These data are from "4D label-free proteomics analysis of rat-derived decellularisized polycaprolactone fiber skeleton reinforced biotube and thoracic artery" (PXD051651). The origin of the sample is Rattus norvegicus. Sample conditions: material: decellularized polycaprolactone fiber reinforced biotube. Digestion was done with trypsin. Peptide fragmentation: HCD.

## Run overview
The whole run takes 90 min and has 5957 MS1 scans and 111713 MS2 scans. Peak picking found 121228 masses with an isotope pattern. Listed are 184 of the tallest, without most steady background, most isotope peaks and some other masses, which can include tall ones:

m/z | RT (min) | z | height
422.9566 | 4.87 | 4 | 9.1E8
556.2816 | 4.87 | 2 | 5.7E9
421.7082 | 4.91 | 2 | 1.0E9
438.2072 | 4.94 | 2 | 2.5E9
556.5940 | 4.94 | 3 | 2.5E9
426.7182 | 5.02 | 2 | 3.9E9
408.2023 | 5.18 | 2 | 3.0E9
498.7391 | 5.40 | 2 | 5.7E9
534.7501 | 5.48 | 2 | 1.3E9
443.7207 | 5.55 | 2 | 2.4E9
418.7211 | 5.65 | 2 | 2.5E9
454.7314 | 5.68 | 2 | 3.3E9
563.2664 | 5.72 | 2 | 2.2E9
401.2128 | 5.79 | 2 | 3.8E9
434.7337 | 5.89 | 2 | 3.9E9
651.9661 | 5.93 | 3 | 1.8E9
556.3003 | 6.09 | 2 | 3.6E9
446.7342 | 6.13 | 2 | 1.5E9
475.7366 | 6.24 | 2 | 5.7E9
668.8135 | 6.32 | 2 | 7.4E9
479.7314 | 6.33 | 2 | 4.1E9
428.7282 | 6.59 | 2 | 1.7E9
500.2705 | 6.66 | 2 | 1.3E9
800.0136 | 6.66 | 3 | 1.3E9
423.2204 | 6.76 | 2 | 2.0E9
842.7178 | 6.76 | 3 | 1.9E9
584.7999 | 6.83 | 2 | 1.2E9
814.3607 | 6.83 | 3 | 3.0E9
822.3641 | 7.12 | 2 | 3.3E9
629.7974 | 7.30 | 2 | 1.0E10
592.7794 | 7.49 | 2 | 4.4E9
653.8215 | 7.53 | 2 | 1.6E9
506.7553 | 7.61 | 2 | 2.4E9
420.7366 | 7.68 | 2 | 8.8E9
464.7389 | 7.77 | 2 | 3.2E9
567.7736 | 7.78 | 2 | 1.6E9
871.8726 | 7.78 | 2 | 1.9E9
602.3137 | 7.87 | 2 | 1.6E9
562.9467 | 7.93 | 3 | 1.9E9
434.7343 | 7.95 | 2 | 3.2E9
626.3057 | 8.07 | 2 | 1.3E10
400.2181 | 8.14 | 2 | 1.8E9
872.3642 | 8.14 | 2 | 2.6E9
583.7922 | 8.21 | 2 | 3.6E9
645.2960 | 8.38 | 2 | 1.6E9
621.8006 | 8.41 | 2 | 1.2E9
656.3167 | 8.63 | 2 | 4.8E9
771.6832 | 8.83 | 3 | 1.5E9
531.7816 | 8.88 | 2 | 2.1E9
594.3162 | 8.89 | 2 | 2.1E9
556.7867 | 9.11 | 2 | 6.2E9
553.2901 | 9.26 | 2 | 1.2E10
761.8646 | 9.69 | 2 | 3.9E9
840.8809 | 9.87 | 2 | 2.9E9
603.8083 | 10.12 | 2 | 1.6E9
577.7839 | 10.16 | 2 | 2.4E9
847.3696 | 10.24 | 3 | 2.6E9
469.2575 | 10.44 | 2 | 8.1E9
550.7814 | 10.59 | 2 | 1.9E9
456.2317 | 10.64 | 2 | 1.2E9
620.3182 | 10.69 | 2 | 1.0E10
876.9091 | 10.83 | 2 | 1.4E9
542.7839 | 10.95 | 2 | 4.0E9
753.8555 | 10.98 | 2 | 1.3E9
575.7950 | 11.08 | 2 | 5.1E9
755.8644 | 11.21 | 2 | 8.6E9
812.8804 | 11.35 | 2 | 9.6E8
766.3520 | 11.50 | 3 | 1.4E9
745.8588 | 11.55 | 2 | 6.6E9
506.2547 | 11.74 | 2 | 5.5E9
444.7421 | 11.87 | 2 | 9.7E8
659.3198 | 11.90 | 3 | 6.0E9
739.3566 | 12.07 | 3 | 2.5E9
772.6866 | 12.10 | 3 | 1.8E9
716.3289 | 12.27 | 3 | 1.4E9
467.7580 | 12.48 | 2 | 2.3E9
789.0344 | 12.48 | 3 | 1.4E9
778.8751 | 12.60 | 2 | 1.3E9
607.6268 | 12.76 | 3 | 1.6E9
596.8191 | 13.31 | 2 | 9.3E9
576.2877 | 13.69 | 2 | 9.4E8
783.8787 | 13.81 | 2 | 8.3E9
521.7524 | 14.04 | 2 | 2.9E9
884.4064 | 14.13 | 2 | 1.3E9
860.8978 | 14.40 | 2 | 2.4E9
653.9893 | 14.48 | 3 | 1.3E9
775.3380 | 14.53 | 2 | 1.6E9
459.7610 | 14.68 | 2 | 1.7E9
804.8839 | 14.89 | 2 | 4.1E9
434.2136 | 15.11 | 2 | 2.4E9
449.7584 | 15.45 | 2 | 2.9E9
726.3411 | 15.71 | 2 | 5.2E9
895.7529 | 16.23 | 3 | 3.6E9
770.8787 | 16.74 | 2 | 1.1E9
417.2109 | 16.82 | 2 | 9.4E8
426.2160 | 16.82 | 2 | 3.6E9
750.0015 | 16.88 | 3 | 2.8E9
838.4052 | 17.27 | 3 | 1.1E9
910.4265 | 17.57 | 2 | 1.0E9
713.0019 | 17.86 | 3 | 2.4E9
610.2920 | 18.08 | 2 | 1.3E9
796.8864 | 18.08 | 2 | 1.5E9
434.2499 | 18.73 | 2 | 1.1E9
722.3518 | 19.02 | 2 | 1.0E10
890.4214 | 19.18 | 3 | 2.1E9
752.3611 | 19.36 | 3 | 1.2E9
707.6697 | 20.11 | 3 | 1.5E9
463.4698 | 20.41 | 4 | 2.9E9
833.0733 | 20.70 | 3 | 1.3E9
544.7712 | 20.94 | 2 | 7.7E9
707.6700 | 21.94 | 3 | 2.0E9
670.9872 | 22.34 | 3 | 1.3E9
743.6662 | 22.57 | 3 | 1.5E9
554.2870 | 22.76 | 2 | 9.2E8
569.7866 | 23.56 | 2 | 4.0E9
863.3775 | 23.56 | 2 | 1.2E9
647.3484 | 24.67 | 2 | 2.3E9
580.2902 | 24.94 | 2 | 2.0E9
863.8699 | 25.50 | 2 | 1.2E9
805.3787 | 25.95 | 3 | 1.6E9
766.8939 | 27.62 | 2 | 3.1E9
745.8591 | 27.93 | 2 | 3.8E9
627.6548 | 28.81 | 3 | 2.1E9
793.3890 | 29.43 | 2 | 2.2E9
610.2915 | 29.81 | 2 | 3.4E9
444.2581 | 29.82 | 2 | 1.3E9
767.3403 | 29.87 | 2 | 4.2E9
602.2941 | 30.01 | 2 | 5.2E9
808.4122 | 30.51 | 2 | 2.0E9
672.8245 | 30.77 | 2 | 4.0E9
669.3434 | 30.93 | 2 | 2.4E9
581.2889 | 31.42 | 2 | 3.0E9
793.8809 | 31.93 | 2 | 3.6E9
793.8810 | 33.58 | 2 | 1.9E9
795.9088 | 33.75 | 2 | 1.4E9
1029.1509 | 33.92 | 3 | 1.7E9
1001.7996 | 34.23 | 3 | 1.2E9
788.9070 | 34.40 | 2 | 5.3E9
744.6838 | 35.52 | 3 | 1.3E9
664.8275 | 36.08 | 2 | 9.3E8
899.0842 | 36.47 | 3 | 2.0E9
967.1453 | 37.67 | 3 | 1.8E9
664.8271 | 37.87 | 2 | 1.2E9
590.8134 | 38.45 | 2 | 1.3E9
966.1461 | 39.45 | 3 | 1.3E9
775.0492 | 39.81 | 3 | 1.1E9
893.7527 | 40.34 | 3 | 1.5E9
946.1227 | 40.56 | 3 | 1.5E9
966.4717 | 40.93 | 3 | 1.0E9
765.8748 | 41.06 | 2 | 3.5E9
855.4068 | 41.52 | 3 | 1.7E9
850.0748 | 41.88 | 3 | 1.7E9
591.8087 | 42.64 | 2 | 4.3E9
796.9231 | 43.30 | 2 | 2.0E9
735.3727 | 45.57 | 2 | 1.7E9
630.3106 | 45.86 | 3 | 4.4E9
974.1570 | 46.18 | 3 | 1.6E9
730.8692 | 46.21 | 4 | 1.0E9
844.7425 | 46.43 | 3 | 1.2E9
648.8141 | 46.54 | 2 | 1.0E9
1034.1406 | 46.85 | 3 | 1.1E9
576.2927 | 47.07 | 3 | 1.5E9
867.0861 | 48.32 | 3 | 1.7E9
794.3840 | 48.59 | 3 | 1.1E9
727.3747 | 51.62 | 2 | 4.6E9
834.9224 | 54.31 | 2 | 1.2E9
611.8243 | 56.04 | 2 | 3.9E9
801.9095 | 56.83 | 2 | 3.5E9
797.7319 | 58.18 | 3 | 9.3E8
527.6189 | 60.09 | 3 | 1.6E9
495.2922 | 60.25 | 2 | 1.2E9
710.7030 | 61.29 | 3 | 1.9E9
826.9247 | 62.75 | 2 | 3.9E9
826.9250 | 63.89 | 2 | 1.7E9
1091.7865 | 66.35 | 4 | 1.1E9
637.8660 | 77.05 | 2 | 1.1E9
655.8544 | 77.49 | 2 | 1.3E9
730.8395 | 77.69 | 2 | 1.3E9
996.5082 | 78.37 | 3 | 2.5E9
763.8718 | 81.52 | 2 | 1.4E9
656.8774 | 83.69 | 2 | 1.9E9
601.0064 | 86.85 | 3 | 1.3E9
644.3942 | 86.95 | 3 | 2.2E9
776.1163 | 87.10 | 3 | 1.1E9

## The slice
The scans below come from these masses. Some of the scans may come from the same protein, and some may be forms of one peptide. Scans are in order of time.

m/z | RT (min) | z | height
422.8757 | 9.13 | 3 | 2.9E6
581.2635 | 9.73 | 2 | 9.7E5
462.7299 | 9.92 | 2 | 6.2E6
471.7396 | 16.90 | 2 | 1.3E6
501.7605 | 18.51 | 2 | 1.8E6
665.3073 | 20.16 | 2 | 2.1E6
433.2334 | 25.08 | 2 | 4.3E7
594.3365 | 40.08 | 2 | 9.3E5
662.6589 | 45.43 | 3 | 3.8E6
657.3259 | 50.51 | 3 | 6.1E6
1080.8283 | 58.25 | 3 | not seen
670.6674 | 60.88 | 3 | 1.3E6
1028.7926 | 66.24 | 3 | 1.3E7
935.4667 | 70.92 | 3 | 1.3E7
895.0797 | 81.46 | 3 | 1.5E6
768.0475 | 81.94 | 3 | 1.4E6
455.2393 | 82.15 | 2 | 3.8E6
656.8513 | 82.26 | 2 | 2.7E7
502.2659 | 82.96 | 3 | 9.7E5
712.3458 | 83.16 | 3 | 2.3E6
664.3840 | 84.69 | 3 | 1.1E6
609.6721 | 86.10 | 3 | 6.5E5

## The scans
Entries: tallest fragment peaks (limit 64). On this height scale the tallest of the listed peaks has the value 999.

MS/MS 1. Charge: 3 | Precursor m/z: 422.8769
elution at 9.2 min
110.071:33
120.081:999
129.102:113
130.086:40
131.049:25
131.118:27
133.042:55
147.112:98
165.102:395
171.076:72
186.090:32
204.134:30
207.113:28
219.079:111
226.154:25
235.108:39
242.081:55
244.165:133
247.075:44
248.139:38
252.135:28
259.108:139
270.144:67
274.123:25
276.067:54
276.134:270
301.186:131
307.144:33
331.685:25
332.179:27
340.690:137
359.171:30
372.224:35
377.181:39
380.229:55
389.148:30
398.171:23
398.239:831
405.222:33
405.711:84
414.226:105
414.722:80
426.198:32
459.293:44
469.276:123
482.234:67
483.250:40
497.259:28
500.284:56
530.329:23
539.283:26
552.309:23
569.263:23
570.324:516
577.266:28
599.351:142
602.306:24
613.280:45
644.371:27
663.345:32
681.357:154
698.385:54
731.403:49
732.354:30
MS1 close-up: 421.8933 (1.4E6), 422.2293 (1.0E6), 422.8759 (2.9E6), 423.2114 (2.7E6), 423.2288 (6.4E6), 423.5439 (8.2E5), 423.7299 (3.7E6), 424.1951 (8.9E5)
Rank 1: IC[+57.0215]DFSNASKPK (confidence 0.99)
From: Peroxisomal multifunctional enzyme type 2 (Hsd17b4, P97852)
Annotated peaks:
147.112	y1
244.165	y2
459.293	y4
530.329	y5
644.371	y6
731.403	y7
577.266	y10++
274.123	b2
389.148	b3
129.102	y1-H2O
130.086	y1-NH3
226.154	y2-H2O
120.081	imm F
133.042	imm C(cam)

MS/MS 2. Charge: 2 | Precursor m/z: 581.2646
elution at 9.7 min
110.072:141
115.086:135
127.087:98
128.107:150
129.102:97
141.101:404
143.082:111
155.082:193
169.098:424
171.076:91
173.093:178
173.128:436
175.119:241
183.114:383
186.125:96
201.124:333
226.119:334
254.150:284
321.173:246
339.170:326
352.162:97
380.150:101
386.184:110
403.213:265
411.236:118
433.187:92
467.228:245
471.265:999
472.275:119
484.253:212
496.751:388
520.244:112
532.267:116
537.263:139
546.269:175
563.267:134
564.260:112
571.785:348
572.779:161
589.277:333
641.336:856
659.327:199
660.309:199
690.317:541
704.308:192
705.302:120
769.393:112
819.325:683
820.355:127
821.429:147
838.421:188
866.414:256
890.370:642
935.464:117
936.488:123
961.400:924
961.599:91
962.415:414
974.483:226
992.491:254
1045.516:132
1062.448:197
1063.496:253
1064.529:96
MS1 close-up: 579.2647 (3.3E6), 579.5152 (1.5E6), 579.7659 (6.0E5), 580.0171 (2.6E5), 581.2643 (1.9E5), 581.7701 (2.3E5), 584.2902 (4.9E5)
Rank 1: VTAADDGEPMR (confidence 0.99)
From: Cartilage intermediate layer protein (Cilp, A0ABK0LIQ2)
Annotated peaks:
175.119	y1
403.213	y3
589.277	y5
704.308	y6
819.325	y7
890.370	y8
961.400	y9
1062.448	y10
201.124	b2
386.184	y3-NH3
183.114	b2-H2O
254.150	b3-H2O
173.128	a2

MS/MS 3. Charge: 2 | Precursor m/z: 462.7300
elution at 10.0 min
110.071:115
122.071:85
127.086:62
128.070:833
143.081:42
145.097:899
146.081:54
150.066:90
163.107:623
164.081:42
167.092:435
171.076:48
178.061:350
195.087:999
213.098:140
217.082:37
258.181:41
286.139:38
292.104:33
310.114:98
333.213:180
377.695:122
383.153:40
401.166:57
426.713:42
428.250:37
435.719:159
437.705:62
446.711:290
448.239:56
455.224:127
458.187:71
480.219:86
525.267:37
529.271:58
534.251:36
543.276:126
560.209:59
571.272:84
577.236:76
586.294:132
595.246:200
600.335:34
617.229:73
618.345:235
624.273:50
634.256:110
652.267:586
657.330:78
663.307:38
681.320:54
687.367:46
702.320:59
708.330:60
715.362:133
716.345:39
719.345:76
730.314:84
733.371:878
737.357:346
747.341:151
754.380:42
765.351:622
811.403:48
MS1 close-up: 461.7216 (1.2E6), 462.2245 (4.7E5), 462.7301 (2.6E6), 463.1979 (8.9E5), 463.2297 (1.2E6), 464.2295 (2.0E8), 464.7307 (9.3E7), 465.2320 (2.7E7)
Rank 1: no confident match

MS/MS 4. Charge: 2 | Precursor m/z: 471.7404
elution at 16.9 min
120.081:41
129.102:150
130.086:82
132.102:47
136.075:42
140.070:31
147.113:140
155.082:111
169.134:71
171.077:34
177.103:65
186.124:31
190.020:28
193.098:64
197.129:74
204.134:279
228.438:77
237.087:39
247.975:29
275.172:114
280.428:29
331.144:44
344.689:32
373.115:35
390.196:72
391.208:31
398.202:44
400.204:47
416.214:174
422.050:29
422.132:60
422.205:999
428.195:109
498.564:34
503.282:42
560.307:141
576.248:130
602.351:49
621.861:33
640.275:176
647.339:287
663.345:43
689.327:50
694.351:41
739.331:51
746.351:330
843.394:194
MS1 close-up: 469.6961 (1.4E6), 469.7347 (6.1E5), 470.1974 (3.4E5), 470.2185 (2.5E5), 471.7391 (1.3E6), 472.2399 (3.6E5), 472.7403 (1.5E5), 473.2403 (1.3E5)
Rank 1: VPGLC[+57.0215]PDGK (confidence 0.99)
From: Cartilage intermediate layer protein (Cilp, A0ABK0LIQ2)
Annotated peaks:
147.113	y1
204.134	y2
416.214	y4
576.248	y5
689.327	y6
746.351	y7
843.394	y8
422.205	y8++
197.129	b2
129.102	y1-H2O
130.086	y1-NH3
186.124	y2-H2O
398.202	y4-H2O
169.134	a2
155.082	int(PG)
331.144	int(GLC[+57.0215])
373.115	int(C[+57.0215]PD)
428.195	int(PGLC[+57.0215])
640.275	int(PGLC[+57.0215]PD)

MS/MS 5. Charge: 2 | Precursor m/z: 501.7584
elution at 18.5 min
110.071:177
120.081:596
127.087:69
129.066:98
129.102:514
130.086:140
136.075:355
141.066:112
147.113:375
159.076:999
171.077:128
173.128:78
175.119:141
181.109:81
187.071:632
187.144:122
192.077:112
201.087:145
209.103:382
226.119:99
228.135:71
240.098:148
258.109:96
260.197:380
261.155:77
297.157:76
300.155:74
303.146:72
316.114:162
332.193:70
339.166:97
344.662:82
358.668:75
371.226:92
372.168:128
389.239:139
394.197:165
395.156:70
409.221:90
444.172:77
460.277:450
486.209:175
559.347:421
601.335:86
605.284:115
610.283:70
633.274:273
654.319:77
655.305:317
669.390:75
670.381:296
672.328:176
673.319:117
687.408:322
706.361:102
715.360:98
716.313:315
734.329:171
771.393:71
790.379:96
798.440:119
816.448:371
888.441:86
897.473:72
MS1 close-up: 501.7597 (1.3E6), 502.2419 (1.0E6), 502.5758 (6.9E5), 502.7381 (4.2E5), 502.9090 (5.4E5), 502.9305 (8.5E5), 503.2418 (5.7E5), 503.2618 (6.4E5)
Rank 1: DAEQVAELK (confidence 0.99)
From: General vesicular transport factor p115 (Uso1, P41542)
Annotated peaks:
147.113	y1
260.197	y2
389.239	y3
460.277	y4
559.347	y5
687.408	y6
816.448	y7
187.071	b2
316.114	b3
444.172	b4
129.102	y1-H2O
130.086	y1-NH3
371.226	y3-H2O
669.390	y6-H2O
670.381	y6-NH3
798.440	y7-H2O
159.076	a2
201.087	int(AE)
228.135	int(QV)
240.098	int(EQ-H2O)
258.109	int(EQ)
300.155	int(VAE)

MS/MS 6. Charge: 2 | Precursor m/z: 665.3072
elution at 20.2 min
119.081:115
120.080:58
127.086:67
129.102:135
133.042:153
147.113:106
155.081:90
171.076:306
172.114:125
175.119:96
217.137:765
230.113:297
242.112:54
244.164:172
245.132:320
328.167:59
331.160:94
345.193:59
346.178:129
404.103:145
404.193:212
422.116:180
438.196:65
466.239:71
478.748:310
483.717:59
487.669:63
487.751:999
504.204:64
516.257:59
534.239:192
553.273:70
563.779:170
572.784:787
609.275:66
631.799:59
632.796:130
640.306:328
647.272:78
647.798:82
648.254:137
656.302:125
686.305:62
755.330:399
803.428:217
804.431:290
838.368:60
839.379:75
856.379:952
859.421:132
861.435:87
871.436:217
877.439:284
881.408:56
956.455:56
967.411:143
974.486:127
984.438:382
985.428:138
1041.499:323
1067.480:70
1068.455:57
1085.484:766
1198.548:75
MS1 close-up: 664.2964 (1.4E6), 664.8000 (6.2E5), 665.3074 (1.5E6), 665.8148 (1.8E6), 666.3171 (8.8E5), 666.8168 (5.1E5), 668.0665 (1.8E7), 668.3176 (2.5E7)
Rank 1: MLTQTDSSGSFR (confidence 0.99)
From: Cartilage intermediate layer protein (Cilp, A0ABK0LIQ2)
Annotated peaks:
175.119	y1
466.239	y4
553.273	y5
640.306	y6
755.330	y7
856.379	y8
984.438	y9
1085.484	y10
245.132	b2
346.178	b3
838.368	y8-H2O
967.411	y9-NH3
483.717	y9-H2O++
1067.480	y10-H2O
1068.455	y10-NH3
534.239	y10-H2O++
328.167	b3-H2O
217.137	a2
656.302	precursor-H2O++
230.113	int(TQ)
331.160	int(TQT)
120.080	imm F

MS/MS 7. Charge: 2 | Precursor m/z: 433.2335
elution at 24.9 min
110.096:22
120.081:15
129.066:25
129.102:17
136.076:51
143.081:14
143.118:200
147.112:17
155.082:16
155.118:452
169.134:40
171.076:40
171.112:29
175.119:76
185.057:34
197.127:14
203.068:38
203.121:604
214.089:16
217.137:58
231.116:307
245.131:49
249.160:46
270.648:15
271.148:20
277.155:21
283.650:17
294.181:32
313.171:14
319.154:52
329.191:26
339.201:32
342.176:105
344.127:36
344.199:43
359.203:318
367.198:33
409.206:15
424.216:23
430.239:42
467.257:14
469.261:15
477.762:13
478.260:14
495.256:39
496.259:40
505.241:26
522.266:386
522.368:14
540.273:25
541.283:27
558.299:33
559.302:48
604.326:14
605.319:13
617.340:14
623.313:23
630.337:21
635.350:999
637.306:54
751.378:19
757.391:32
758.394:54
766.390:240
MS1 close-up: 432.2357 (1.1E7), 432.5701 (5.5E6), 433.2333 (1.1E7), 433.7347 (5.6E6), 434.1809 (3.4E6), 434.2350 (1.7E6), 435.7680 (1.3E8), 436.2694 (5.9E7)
Rank 1: VMLYPSR (confidence 0.99)
From: Large ribosomal subunit protein eL33 (Rpl35a, P04646)
Annotated peaks:
175.119	y1
359.203	y3
522.266	y4
635.350	y5
766.390	y6
231.116	b2
344.199	b3
342.176	y3-NH3
505.241	y4-NH3
617.340	y5-H2O
203.121	a2
217.137	int(ML-CO)
245.131	int(ML)
249.160	int(LY-CO)
277.155	int(LY)
136.076	imm Y

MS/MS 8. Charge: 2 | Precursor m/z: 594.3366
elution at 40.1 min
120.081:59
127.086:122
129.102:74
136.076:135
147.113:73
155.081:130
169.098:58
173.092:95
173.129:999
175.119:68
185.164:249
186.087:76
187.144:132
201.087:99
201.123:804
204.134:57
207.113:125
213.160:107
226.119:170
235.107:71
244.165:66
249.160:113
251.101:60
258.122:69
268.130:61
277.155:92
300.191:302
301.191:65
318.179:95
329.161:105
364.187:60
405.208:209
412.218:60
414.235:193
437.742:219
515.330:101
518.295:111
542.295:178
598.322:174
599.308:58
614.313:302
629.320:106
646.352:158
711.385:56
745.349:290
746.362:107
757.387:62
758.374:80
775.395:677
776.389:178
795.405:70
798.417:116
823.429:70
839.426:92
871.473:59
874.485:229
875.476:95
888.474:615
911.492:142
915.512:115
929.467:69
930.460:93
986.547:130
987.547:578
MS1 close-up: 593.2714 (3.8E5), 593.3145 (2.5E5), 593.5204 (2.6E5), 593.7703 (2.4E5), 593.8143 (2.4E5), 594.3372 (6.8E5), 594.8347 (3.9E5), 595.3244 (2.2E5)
Rank 1: SIVIEQLSNGK (confidence 0.99)
From: Dolichyl-diphosphooligosaccharide--protein glycosyltransferase 48 kDa subunit (Ddost, Q641Y0)
Annotated peaks:
147.113	y1
204.134	y2
318.179	y3
405.208	y4
518.295	y5
646.352	y6
775.395	y7
888.474	y8
987.547	y9
201.123	b2
300.191	b3
129.102	y1-H2O
629.320	y6-NH3
757.387	y7-H2O
758.374	y7-NH3
542.295	y10-NH3++
173.129	a2
185.164	int(IV-CO)
213.160	int(IV)

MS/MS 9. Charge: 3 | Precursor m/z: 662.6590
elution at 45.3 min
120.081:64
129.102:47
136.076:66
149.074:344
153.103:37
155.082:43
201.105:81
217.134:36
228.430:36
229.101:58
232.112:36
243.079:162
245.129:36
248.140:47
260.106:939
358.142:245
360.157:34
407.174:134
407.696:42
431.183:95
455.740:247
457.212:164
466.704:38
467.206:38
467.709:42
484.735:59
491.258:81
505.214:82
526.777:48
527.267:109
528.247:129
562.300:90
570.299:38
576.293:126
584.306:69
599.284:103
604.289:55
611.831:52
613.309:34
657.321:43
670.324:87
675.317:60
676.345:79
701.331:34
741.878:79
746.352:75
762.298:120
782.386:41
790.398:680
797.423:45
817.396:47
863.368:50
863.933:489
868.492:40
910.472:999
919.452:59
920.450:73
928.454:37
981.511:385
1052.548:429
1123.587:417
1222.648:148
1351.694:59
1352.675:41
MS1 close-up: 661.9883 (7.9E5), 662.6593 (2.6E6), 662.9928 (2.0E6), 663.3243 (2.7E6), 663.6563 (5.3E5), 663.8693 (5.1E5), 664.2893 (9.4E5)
Rank 1: MQFPMEVAAAP[+15.9949]GRP[+15.9949]GPP[+15.9949]GK (confidence 0.65)
From: Collagen type XVI alpha 1 chain (Col16a1, F1LND0), if the peptide is right
Annotated peaks:
584.306	y6
797.423	y8
910.472	y9
455.740	y9++
981.511	y10
491.258	y10++
1052.548	y11
526.777	y11++
1123.587	y12
562.300	y12++
1222.648	y13
611.831	y13++
1351.694	y14
676.345	y14++
741.878	y15++
790.398	y16++
527.267	y16+++
863.933	y17++
576.293	y17+++
260.106	b2
407.174	b3
129.102	y1-H2O
919.452	y18-NH3++
243.079	b2-NH3
232.112	a2
155.082	int(GP)
201.105	int(PM-CO)
217.134	int(FP-CO)
229.101	int(PM)
245.129	int(FP)
358.142	int(PME)
360.157	int(MEV)
457.212	int(PMEV)
505.214	int(FPME)
528.247	int(PMEVA)
599.284	int(PMEVAA)
120.081	imm F

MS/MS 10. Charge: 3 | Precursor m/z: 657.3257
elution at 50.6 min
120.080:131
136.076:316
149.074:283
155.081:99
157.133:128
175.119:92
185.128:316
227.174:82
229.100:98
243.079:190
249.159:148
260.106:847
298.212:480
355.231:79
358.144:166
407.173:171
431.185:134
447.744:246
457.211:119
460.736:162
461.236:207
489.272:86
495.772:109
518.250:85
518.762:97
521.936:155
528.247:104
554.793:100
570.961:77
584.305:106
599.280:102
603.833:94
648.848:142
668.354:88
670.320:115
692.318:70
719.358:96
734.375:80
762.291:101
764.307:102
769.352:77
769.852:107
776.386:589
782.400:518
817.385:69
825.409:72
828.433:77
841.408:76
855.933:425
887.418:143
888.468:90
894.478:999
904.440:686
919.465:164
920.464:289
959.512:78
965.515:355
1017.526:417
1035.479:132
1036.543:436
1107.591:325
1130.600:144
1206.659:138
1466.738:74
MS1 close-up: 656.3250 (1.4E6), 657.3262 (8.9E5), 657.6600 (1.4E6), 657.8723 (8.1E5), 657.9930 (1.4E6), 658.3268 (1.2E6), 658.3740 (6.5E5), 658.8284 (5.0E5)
Rank 1: MQFPMEVAAAPGRP[+15.9949]GPP[+15.9949]GK (confidence 0.60)
From: Collagen type XVI alpha 1 chain (Col16a1, F1LND0), if the peptide is right
Annotated peaks:
584.305	y6
894.478	y9
447.744	y9++
965.515	y10
1036.543	y11
1107.591	y12
1206.659	y13
603.833	y13++
668.354	y14++
1466.738	y15
782.400	y16++
521.936	y16+++
855.933	y17++
570.961	y17+++
260.106	b2
407.173	b3
764.307	b6
243.079	b2-NH3
155.081	int(PG)
229.100	int(PM)
358.144	int(PME)
457.211	int(PMEV)
528.247	int(PMEVA)
120.080	imm F

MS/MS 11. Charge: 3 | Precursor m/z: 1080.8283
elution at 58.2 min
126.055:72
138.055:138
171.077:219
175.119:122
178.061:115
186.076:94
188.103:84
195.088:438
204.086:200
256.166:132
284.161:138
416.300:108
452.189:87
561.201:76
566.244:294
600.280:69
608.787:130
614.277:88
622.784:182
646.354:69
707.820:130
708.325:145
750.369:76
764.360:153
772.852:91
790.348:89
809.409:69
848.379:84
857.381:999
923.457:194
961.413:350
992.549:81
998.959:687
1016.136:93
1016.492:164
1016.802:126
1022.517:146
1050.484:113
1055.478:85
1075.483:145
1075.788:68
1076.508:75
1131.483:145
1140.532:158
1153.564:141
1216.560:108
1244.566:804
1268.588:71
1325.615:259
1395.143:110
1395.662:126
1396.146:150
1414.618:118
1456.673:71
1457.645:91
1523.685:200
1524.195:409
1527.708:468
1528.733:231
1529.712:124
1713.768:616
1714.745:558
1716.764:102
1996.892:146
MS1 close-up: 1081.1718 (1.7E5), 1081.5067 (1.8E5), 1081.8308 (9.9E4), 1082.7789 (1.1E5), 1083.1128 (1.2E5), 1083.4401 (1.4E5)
Rank 1: GHP[+15.9949]GSP[+15.9949]GPAGNP[+15.9949]GLP[+15.9949]GLP[+15.9949]GSMGDMVNYDDIKR (confidence 0.65)
From: Collagen type XVI alpha 1 chain (Col16a1, F1LND0), if the peptide is right
Annotated peaks:
175.119	y1
416.300	y3
646.354	y5
809.409	y6
923.457	y7
1022.517	y8
1153.564	y9
1268.588	y10
1325.615	y11
1456.673	y12
1713.768	y15
857.381	y15++
1996.892	y18
998.959	y18++
1140.532	y21++
1395.143	y27++
1523.685	y30++
1016.136	y30+++
195.088	b2
452.189	b5
790.348	b9
961.413	b11
1131.483	b13
566.244	b13++
1244.566	b14
622.784	b14++
1414.618	b16
707.820	b16++
1527.708	b17
764.360	b17++
848.379	y15-H2O++
1075.483	y20-NH3++
614.277	b14-NH3++
171.077	int(P[+15.9949]G)
284.161	int(P[+15.9949]GL)
561.201	int(P[+15.9949]GSMGD)
708.325	b16++ 13C
1524.195	y30++ 13C

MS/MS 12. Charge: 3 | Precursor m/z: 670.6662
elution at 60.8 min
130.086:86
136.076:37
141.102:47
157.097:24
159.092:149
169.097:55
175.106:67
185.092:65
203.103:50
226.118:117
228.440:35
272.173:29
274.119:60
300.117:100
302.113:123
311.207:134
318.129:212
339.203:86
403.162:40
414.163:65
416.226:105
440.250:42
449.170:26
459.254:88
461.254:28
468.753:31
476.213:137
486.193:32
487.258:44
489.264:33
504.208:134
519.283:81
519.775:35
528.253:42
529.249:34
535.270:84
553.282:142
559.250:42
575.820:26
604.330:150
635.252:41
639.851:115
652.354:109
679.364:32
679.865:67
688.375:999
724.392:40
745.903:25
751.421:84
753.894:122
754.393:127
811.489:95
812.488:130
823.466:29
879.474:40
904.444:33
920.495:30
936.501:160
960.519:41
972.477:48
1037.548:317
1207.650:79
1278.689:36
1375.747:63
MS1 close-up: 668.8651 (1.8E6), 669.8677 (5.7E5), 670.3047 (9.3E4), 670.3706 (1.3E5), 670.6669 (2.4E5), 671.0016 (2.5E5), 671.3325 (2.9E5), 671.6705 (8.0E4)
Rank 1: TTDWMPAGITGQVVHGSPR (confidence 0.99)
From: Cartilage intermediate layer protein (Cilp, A0ABK0LIQ2)
Annotated peaks:
272.173	y2
416.226	y4
553.282	y5
652.354	y6
751.421	y7
879.474	y8
440.250	y8++
936.501	y9
468.753	y9++
1037.548	y10
519.283	y10++
575.820	y11++
1207.650	y12
604.330	y12++
1278.689	y13
639.851	y13++
1375.747	y14
688.375	y14++
753.894	y15++
904.444	y17++
203.103	b2
318.129	b3
504.208	b4
635.252	b5
535.270	y5-H2O
679.364	y14-H2O++
679.865	y14-NH3++
185.092	b2-H2O
300.117	b3-H2O
486.193	b4-H2O
175.106	a2
476.213	a4
141.102	int(PA-CO)
169.097	int(PA)
226.118	int(PAG)
274.119	int(DW-CO)
302.113	int(DW)
339.203	int(PAGI)
403.162	int(TDW)
159.092	imm W
754.393	y15++ 13C

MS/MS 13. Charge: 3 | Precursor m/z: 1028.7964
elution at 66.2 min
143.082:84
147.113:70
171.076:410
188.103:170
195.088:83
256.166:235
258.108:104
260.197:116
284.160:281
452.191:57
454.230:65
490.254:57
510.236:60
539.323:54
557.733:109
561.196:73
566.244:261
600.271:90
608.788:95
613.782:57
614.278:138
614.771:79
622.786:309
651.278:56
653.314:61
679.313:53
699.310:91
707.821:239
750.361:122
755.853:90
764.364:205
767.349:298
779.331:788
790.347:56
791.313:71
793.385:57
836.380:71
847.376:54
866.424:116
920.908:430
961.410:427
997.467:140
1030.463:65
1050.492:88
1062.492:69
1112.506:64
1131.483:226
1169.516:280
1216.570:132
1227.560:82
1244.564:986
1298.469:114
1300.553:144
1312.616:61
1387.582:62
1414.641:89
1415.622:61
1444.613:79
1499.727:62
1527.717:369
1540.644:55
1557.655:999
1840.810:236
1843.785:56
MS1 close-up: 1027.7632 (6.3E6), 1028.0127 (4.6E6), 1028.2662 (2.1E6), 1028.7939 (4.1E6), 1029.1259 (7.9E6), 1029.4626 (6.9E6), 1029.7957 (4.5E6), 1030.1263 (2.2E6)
Rank 1: GHP[+15.9949]GSP[+15.9949]GPAGNP[+15.9949]GLP[+15.9949]GLP[+15.9949]GSMGDMVNYDDIK (confidence 0.65)
From: Collagen type XVI alpha 1 chain (Col16a1, F1LND0), if the peptide is right
Annotated peaks:
147.113	y1
260.197	y2
490.254	y4
653.314	y5
866.424	y7
997.467	y8
1169.516	y10
1300.553	y11
1387.582	y12
1444.613	y13
1557.655	y14
779.331	y14++
1840.810	y17
920.908	y17++
1062.492	y20++
195.088	b2
452.191	b5
790.347	b9
847.376	b10
961.410	b11
1131.483	b13
566.244	b13++
1244.564	b14
622.786	b14++
679.313	b15++
1414.641	b16
707.821	b16++
1527.717	b17
764.364	b17++
557.733	b13-NH3++
613.782	b14-H2O++
614.278	b14-NH3++
699.310	b16-NH3++
755.853	b17-NH3++
1216.570	a14
1499.727	a17
143.082	int(P[+15.9949]G-CO)
171.076	int(P[+15.9949]G)
258.108	int(P[+15.9949]GS)
284.160	int(P[+15.9949]GL)
454.230	int(P[+15.9949]GLP[+15.9949]G)
561.196	int(P[+15.9949]GSMGD)

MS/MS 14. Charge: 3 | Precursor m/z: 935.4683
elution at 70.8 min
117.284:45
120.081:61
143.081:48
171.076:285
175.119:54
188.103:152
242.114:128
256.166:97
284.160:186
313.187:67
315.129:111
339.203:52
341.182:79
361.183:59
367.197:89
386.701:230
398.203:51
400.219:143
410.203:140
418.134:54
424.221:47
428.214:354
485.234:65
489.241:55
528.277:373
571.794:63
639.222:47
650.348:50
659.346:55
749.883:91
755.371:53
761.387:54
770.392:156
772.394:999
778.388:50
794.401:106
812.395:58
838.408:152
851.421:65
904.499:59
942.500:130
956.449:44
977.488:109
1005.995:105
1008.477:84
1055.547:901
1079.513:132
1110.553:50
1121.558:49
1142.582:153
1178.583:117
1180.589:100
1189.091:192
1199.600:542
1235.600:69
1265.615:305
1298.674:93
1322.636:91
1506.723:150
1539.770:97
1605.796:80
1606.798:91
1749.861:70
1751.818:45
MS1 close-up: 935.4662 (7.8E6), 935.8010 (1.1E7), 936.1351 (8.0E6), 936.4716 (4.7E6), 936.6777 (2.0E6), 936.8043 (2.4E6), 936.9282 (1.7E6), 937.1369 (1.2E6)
Rank 1: GSP[+15.9949]GLP[+15.9949]GPVGPP[+15.9949]GFP[+15.9949]GAVGSP[+15.9949]GLP[+15.9949]GLQGER (confidence 0.60)
From: Collagen type XVI alpha 1 chain (Col16a1, F1LND0), if the peptide is right
Annotated peaks:
175.119	y1
361.183	y3
489.241	y4
659.346	y6
772.394	y7
386.701	y7++
942.500	y9
1055.547	y10
528.277	y10++
1142.582	y11
571.794	y11++
1199.600	y12
1298.674	y13
1539.770	y16
770.392	y16++
977.488	y20++
1005.995	y21++
1189.091	y25++
315.129	b4
428.214	b5
794.401	b9
851.421	b10
1265.615	b14
1506.723	b17
1605.796	b18
755.371	y7-NH3
761.387	y16-H2O++
1180.589	y25-NH3++
410.203	b5-H2O
400.219	a5
143.081	int(P[+15.9949]G-CO)
171.076	int(P[+15.9949]G)
242.114	int(P[+15.9949]GA)
284.160	int(P[+15.9949]GL)
341.182	int(GLP[+15.9949]G)
367.197	int(P[+15.9949]GPV)
398.203	int(P[+15.9949]GAVG)
424.221	int(P[+15.9949]GPVG)
485.234	int(P[+15.9949]GAVGS)
120.081	imm F
1606.798	b18 13C

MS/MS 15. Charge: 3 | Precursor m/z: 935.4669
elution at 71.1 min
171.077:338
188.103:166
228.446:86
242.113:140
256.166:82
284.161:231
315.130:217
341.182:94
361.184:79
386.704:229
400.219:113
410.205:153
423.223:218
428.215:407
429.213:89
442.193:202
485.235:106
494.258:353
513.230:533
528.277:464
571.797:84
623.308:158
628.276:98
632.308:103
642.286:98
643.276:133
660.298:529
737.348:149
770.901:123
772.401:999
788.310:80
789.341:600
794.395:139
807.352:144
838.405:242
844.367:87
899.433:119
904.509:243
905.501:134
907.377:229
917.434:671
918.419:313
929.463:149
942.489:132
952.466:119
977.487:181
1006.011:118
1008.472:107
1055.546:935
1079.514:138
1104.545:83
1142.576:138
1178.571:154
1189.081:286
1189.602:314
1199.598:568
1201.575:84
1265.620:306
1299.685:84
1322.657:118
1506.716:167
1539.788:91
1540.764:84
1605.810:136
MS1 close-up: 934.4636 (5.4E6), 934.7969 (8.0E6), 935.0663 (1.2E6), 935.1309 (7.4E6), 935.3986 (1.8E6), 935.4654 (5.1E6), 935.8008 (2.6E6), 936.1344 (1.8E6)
Rank 1: GSP[+15.9949]GLP[+15.9949]GPVGPP[+15.9949]GFP[+15.9949]GAVGSP[+15.9949]GLP[+15.9949]GLQGER (confidence 0.35)
From: Collagen type XVI alpha 1 chain (Col16a1, F1LND0), if the peptide is right
Annotated peaks:
361.184	y3
772.401	y7
386.704	y7++
942.489	y9
1055.546	y10
528.277	y10++
1142.576	y11
571.797	y11++
1199.598	y12
1539.788	y16
977.487	y20++
1006.011	y21++
1189.081	y25++
315.130	b4
428.215	b5
794.395	b9
1265.620	b14
1506.716	b17
1605.810	b18
410.205	b5-H2O
400.219	a5
929.463	precursor-H2O+++
171.077	int(P[+15.9949]G)
242.113	int(P[+15.9949]GA)
284.161	int(P[+15.9949]GL)
341.182	int(GLP[+15.9949]G)
485.235	int(P[+15.9949]GAVGS)

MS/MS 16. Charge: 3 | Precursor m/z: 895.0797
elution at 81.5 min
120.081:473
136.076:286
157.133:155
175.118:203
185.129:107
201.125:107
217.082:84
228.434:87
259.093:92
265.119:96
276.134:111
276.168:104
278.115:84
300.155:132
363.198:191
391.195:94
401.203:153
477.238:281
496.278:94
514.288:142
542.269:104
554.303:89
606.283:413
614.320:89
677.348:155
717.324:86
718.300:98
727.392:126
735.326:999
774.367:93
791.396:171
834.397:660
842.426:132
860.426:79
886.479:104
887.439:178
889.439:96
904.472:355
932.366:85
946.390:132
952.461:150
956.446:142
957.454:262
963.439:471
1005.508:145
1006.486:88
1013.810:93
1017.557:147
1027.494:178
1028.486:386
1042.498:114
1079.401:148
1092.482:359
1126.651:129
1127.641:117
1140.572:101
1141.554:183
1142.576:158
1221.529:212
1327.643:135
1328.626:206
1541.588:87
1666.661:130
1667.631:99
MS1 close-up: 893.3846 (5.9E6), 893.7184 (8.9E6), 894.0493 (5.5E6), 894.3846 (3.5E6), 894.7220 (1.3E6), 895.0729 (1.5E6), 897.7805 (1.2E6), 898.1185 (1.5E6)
Rank 1: ALDTLYNIISNDEEEEVEENSTR (confidence 0.99)
From: General vesicular transport factor p115 (Uso1, P41542)
Annotated peaks:
175.118	y1
276.168	y2
363.198	y3
477.238	y4
606.283	y5
735.326	y6
834.397	y7
963.439	y8
1092.482	y9
1221.529	y10
1666.661	y14
185.129	b2
300.155	b3
401.203	b4
514.288	b5
677.348	b6
791.396	b7
904.472	b8
1017.557	b9
717.324	y6-H2O
718.300	y6-NH3
496.278	b5-H2O
774.367	b7-NH3
886.479	b8-H2O
887.439	b8-NH3
157.133	a2
201.125	int(IS)
217.082	int(DT)
259.093	int(EE)
278.115	int(YN)
391.195	int(LYN)
136.076	imm Y

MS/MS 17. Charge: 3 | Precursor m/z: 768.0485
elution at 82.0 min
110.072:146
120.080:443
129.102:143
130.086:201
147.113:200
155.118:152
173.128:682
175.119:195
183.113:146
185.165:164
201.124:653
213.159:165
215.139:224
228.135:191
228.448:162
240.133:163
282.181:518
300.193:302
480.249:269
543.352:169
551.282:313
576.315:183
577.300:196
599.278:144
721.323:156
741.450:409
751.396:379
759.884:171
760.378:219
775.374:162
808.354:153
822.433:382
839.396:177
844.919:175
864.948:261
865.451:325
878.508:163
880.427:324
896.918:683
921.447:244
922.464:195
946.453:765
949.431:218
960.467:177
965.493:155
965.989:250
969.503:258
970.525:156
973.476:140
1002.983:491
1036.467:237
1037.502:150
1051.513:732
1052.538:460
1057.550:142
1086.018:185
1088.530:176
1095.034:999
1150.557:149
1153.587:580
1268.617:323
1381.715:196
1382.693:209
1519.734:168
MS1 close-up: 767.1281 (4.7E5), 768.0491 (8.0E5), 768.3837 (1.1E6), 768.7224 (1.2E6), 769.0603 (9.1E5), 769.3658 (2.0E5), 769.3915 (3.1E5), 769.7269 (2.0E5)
Rank 1: LSGDSNPLHIDPSFASIAGFEK (confidence 0.99)
From: Peroxisomal multifunctional enzyme type 2 (Hsd17b4, P97852)
Annotated peaks:
147.113	y1
480.249	y4
551.282	y5
751.396	y7
822.433	y8
969.503	y9
1153.587	y11
577.300	y11++
1268.617	y12
1381.715	y13
759.884	y14++
864.948	y16++
965.493	y18++
1051.513	y20++
1095.034	y21++
201.124	b2
921.447	b9
129.102	y1-H2O
130.086	y1-NH3
1086.018	y21-H2O++
183.113	b2-H2O
240.133	b3-H2O
173.128	a2
576.315	int(PLHID)
110.072	imm H
120.080	imm F
865.451	y16++ 13C
965.989	y18++ 13C

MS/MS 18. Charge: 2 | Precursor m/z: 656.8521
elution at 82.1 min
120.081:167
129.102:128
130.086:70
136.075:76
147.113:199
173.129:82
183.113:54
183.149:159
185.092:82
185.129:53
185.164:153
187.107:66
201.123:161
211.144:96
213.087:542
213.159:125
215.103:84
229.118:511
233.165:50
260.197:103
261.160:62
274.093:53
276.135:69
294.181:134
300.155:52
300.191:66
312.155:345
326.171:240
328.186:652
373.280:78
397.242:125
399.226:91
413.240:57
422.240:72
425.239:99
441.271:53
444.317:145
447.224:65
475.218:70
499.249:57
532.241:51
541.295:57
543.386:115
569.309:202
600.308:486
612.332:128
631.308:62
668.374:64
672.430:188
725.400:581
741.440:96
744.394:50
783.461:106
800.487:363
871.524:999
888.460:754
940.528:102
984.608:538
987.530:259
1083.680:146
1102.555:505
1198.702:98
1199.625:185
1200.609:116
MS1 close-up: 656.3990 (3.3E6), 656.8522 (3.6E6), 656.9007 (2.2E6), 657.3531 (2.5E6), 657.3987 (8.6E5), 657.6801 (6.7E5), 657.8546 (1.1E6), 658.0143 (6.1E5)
Rank 1: LPDVYGVFQFK (confidence 0.99)
From: Dolichyl-diphosphooligosaccharide--protein glycosyltransferase 48 kDa subunit (Ddost, Q641Y0)
Annotated peaks:
147.113	y1
294.181	y2
422.240	y3
569.309	y4
668.374	y5
725.400	y6
888.460	y7
987.530	y8
1102.555	y9
600.308	y10++
211.144	b2
326.171	b3
425.239	b4
744.394	b7
129.102	y1-H2O
130.086	y1-NH3
183.149	a2
397.242	a4
312.155	int(PDV)
475.218	int(PDVY)
532.241	int(PDVYG)
631.308	int(PDVYGV)
120.081	imm F
136.075	imm Y
Probably co-isolated: LDVLAQEVALLK/2 at m/z 656.40, with b2 229.118, y2 260.197, b3 328.186, y3 373.280, b4 441.271, y4 444.317, y5 543.386, y6 672.430, y7 800.487, y8 871.524, y9 984.608, y10 1083.680, y11 1198.702

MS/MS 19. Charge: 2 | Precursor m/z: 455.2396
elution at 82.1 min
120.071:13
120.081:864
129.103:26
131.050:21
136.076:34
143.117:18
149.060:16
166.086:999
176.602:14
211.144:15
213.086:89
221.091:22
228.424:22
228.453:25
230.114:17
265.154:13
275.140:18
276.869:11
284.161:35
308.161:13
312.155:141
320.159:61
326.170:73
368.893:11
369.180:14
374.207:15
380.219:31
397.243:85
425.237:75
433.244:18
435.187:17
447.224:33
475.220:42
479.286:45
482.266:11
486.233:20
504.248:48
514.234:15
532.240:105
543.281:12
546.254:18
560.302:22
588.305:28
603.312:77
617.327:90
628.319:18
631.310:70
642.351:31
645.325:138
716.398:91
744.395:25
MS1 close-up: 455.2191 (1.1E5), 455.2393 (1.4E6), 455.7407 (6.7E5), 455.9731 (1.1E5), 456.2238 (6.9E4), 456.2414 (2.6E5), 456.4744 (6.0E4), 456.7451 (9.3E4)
Relative to scan 18, this peptide measures about 403.22 Da lighter. Shared peaks include scan 18's b2, b3, b4 and b7. Shifted by that mass: that scan's y4 to 166.086 (y1 here), y5 to 265.154 (y2 here).
Rank 1: LPDVYGVF (confidence 0.98)
From: Dolichyl-diphosphooligosaccharide--protein glycosyltransferase 48 kDa subunit (Ddost, Q641Y0)
Annotated peaks:
166.086	y1
265.154	y2
211.144	b2
326.170	b3
425.237	b4
588.305	b5
645.325	b6
744.395	b7
308.161	b3-H2O
397.243	a4
617.327	a6
716.398	a7
213.086	int(PD)
221.091	int(YG)
312.155	int(PDV)
320.159	int(VYG)
435.187	int(DVYG)
475.220	int(PDVY)
532.240	int(PDVYG)
631.310	int(PDVYGV)
120.081	imm F
136.076	imm Y

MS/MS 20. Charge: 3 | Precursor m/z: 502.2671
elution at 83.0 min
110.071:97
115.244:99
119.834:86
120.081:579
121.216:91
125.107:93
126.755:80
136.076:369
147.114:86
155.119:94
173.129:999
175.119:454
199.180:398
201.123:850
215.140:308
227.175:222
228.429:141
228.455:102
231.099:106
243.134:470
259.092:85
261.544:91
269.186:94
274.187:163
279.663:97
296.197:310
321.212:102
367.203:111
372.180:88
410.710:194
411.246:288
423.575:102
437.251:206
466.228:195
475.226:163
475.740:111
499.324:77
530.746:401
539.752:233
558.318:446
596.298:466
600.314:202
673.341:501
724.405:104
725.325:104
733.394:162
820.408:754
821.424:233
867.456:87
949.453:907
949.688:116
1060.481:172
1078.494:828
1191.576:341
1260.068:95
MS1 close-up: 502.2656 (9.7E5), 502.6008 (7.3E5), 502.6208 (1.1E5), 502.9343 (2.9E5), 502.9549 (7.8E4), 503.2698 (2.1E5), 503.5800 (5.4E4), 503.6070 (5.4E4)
Rank 1: LSLLEEFDFHVR (confidence 0.99)
From: General vesicular transport factor p115 (Uso1, P41542)
Annotated peaks:
175.119	y1
274.187	y2
411.246	y3
558.318	y4
279.663	y4++
673.341	y5
820.408	y6
410.710	y6++
949.453	y7
475.226	y7++
1078.494	y8
539.752	y8++
1191.576	y9
596.298	y9++
201.123	b2
466.228	y7-H2O++
1060.481	y8-H2O
530.746	y8-H2O++
296.197	b3-H2O
173.129	a2
199.180	int(LL-CO)
215.140	int(LE-CO)
227.175	int(LL)
231.099	int(EE-CO)
243.134	int(LE)
259.092	int(EE)
110.071	imm H
120.081	imm F

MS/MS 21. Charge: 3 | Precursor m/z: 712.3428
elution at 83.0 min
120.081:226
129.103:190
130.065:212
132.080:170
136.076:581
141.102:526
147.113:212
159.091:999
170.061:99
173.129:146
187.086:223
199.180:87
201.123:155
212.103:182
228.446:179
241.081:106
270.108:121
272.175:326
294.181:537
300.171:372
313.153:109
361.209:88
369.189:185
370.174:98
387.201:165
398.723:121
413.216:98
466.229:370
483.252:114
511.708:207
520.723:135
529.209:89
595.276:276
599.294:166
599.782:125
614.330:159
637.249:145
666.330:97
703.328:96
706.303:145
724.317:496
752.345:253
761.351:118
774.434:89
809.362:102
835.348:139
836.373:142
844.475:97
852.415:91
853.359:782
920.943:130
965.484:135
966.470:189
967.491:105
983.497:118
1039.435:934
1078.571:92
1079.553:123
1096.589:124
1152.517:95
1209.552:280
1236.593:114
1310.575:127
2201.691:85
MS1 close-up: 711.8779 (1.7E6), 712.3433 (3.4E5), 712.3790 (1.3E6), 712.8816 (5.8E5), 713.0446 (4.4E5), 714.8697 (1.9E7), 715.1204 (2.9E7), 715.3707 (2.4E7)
Rank 1: LWSLNPNTGLWEEEGDFK (confidence 0.95)
From: Cartilage intermediate layer protein (Cilp, A0ABK0LIQ2)
Annotated peaks:
147.113	y1
294.181	y2
466.229	y4
595.276	y5
724.317	y6
853.359	y7
1039.435	y8
1152.517	y9
1209.552	y10
1310.575	y11
761.351	y13++
300.171	b2
387.201	b3
614.330	b5
983.497	b9
1096.589	b10
129.103	y1-H2O
706.303	y6-H2O
835.348	y7-H2O
511.708	y8-NH3++
752.345	y13-H2O++
809.362	y14-H2O++
369.189	b3-H2O
965.484	b9-H2O
966.470	b9-NH3
1078.571	b10-H2O
1079.553	b10-NH3
272.175	a2
173.129	int(SL-CO)
201.123	int(SL)
212.103	int(NP)
313.153	int(PNT)
370.174	int(PNTG)
120.081	imm F
159.091	imm W

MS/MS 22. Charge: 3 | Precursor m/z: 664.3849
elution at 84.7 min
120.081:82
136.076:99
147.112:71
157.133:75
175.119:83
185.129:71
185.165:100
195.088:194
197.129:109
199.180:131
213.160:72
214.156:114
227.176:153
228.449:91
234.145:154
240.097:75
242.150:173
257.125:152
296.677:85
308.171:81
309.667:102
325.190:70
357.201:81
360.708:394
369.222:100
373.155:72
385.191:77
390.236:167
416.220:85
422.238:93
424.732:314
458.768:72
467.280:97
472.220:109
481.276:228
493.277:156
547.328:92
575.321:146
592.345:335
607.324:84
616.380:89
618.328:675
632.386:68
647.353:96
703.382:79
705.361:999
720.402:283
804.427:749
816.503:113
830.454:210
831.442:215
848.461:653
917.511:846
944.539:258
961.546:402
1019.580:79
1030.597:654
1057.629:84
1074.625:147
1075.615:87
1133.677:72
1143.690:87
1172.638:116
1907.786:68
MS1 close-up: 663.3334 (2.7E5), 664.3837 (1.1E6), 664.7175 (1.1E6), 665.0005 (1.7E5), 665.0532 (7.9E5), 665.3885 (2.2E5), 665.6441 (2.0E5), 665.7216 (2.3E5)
Rank 1: QLGPPVQQIILVSPMGVSK (confidence 0.99)
From: General vesicular transport factor p115 (Uso1, P41542)
Annotated peaks:
147.112	y1
234.145	y2
390.236	y4
618.328	y6
309.667	y6++
705.361	y7
804.427	y8
917.511	y9
1030.597	y10
1143.690	y11
242.150	b2
493.277	b5
592.345	b6
720.402	b7
848.461	b8
961.546	b9
1074.625	b10
575.321	b6-NH3
703.382	b7-NH3
830.454	b8-H2O
831.442	b8-NH3
214.156	a2
185.165	int(LV-CO)
197.129	int(PV)
199.180	int(II-CO)
213.160	int(LV)
227.176	int(II)
257.125	int(QQ)
373.155	int(SPMG)
385.191	int(PMGV)
422.238	int(PPVQ)
472.220	int(PMGVS)

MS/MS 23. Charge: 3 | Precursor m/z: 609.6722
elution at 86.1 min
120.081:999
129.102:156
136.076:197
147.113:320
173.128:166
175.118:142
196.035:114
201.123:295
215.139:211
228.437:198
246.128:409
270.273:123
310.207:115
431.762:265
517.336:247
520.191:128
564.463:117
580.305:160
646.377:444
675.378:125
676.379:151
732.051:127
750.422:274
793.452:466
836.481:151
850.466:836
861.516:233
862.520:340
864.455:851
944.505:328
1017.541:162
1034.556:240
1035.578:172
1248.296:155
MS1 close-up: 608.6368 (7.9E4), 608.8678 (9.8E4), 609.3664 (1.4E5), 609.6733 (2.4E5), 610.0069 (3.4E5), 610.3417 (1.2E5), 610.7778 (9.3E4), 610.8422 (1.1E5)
Rank 1: DIIHTIGNLGFEASLVK (confidence 0.99)
From: Copper-transporting ATPase 1 (Atp7a, P70705)
Annotated peaks:
147.113	y1
517.336	y5
646.377	y6
793.452	y7
850.466	y8
580.305	b5
750.422	b7
864.455	b8
1034.556	b10
129.102	y1-H2O
215.139	y4-NH3++
675.378	b6-H2O
1017.541	b10-NH3
201.123	a2
120.081	imm F

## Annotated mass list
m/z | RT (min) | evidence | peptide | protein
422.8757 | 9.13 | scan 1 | IC[+57.0215]DFSNASKPK | Hsd17b4
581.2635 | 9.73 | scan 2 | VTAADDGEPMR | Cilp
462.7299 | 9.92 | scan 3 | not assigned | -
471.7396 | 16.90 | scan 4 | VPGLC[+57.0215]PDGK | Cilp
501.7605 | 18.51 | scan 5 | DAEQVAELK | Uso1
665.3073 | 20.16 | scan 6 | MLTQTDSSGSFR | Cilp
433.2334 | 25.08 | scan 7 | VMLYPSR | Rpl35a
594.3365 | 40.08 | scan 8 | SIVIEQLSNGK | Ddost
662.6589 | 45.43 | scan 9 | MQFPMEVAAAP[+15.9949]GRP[+15.9949]GPP[+15.9949]GK (uncertain) | Col16a1, if the peptide is right
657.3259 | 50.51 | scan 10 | MQFPMEVAAAPGRP[+15.9949]GPP[+15.9949]GK (uncertain) | Col16a1, if the peptide is right
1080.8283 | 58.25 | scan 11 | GHP[+15.9949]GSP[+15.9949]GPAGNP[+15.9949]GLP[+15.9949]GLP[+15.9949]GSMGDMVNYDDIKR (uncertain) | Col16a1, if the peptide is right
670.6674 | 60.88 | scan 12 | TTDWMPAGITGQVVHGSPR | Cilp
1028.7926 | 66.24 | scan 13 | GHP[+15.9949]GSP[+15.9949]GPAGNP[+15.9949]GLP[+15.9949]GLP[+15.9949]GSMGDMVNYDDIK (uncertain) | Col16a1, if the peptide is right
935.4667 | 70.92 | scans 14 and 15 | GSP[+15.9949]GLP[+15.9949]GPVGPP[+15.9949]GFP[+15.9949]GAVGSP[+15.9949]GLP[+15.9949]GLQGER (uncertain) | Col16a1, if the peptide is right
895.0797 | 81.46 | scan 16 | ALDTLYNIISNDEEEEVEENSTR | Uso1
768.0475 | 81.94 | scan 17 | LSGDSNPLHIDPSFASIAGFEK | Hsd17b4
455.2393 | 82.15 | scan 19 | LPDVYGVF | Ddost
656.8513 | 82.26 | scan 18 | LPDVYGVFQFK | Ddost
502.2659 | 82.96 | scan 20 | LSLLEEFDFHVR | Uso1
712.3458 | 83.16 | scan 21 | LWSLNPNTGLWEEEGDFK | Cilp
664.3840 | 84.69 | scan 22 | QLGPPVQQIILVSPMGVSK | Uso1
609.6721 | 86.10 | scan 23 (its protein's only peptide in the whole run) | DIIHTIGNLGFEASLVK | Atp7a (rests on one peptide)

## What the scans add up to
- Scans 1 and 17: 2 peptides of Peroxisomal multifunctional enzyme type 2 (Hsd17b4, P97852). These scans cover residues 276-286 and 506-527 of its 735 residues.
- Scans 2, 4, 6, 12 and 21: 5 peptides of Cartilage intermediate layer protein (Cilp, A0ABK0LIQ2). These scans cover residues 96-114, 252-272, 496-506 and 698-715 of its 1184 residues.
- Scans 5, 16, 20 and 22: 4 peptides of General vesicular transport factor p115 (Uso1, P41542). These scans cover residues 82-104, 128-139, 152-170 and 783-791 of its 959 residues.
- Scans 8, 18 and 19: 3 peptides of Dolichyl-diphosphooligosaccharide--protein glycosyltransferase 48 kDa subunit (Ddost, Q641Y0). These scans cover residues 319-329 and 366-376 of its 441 residues.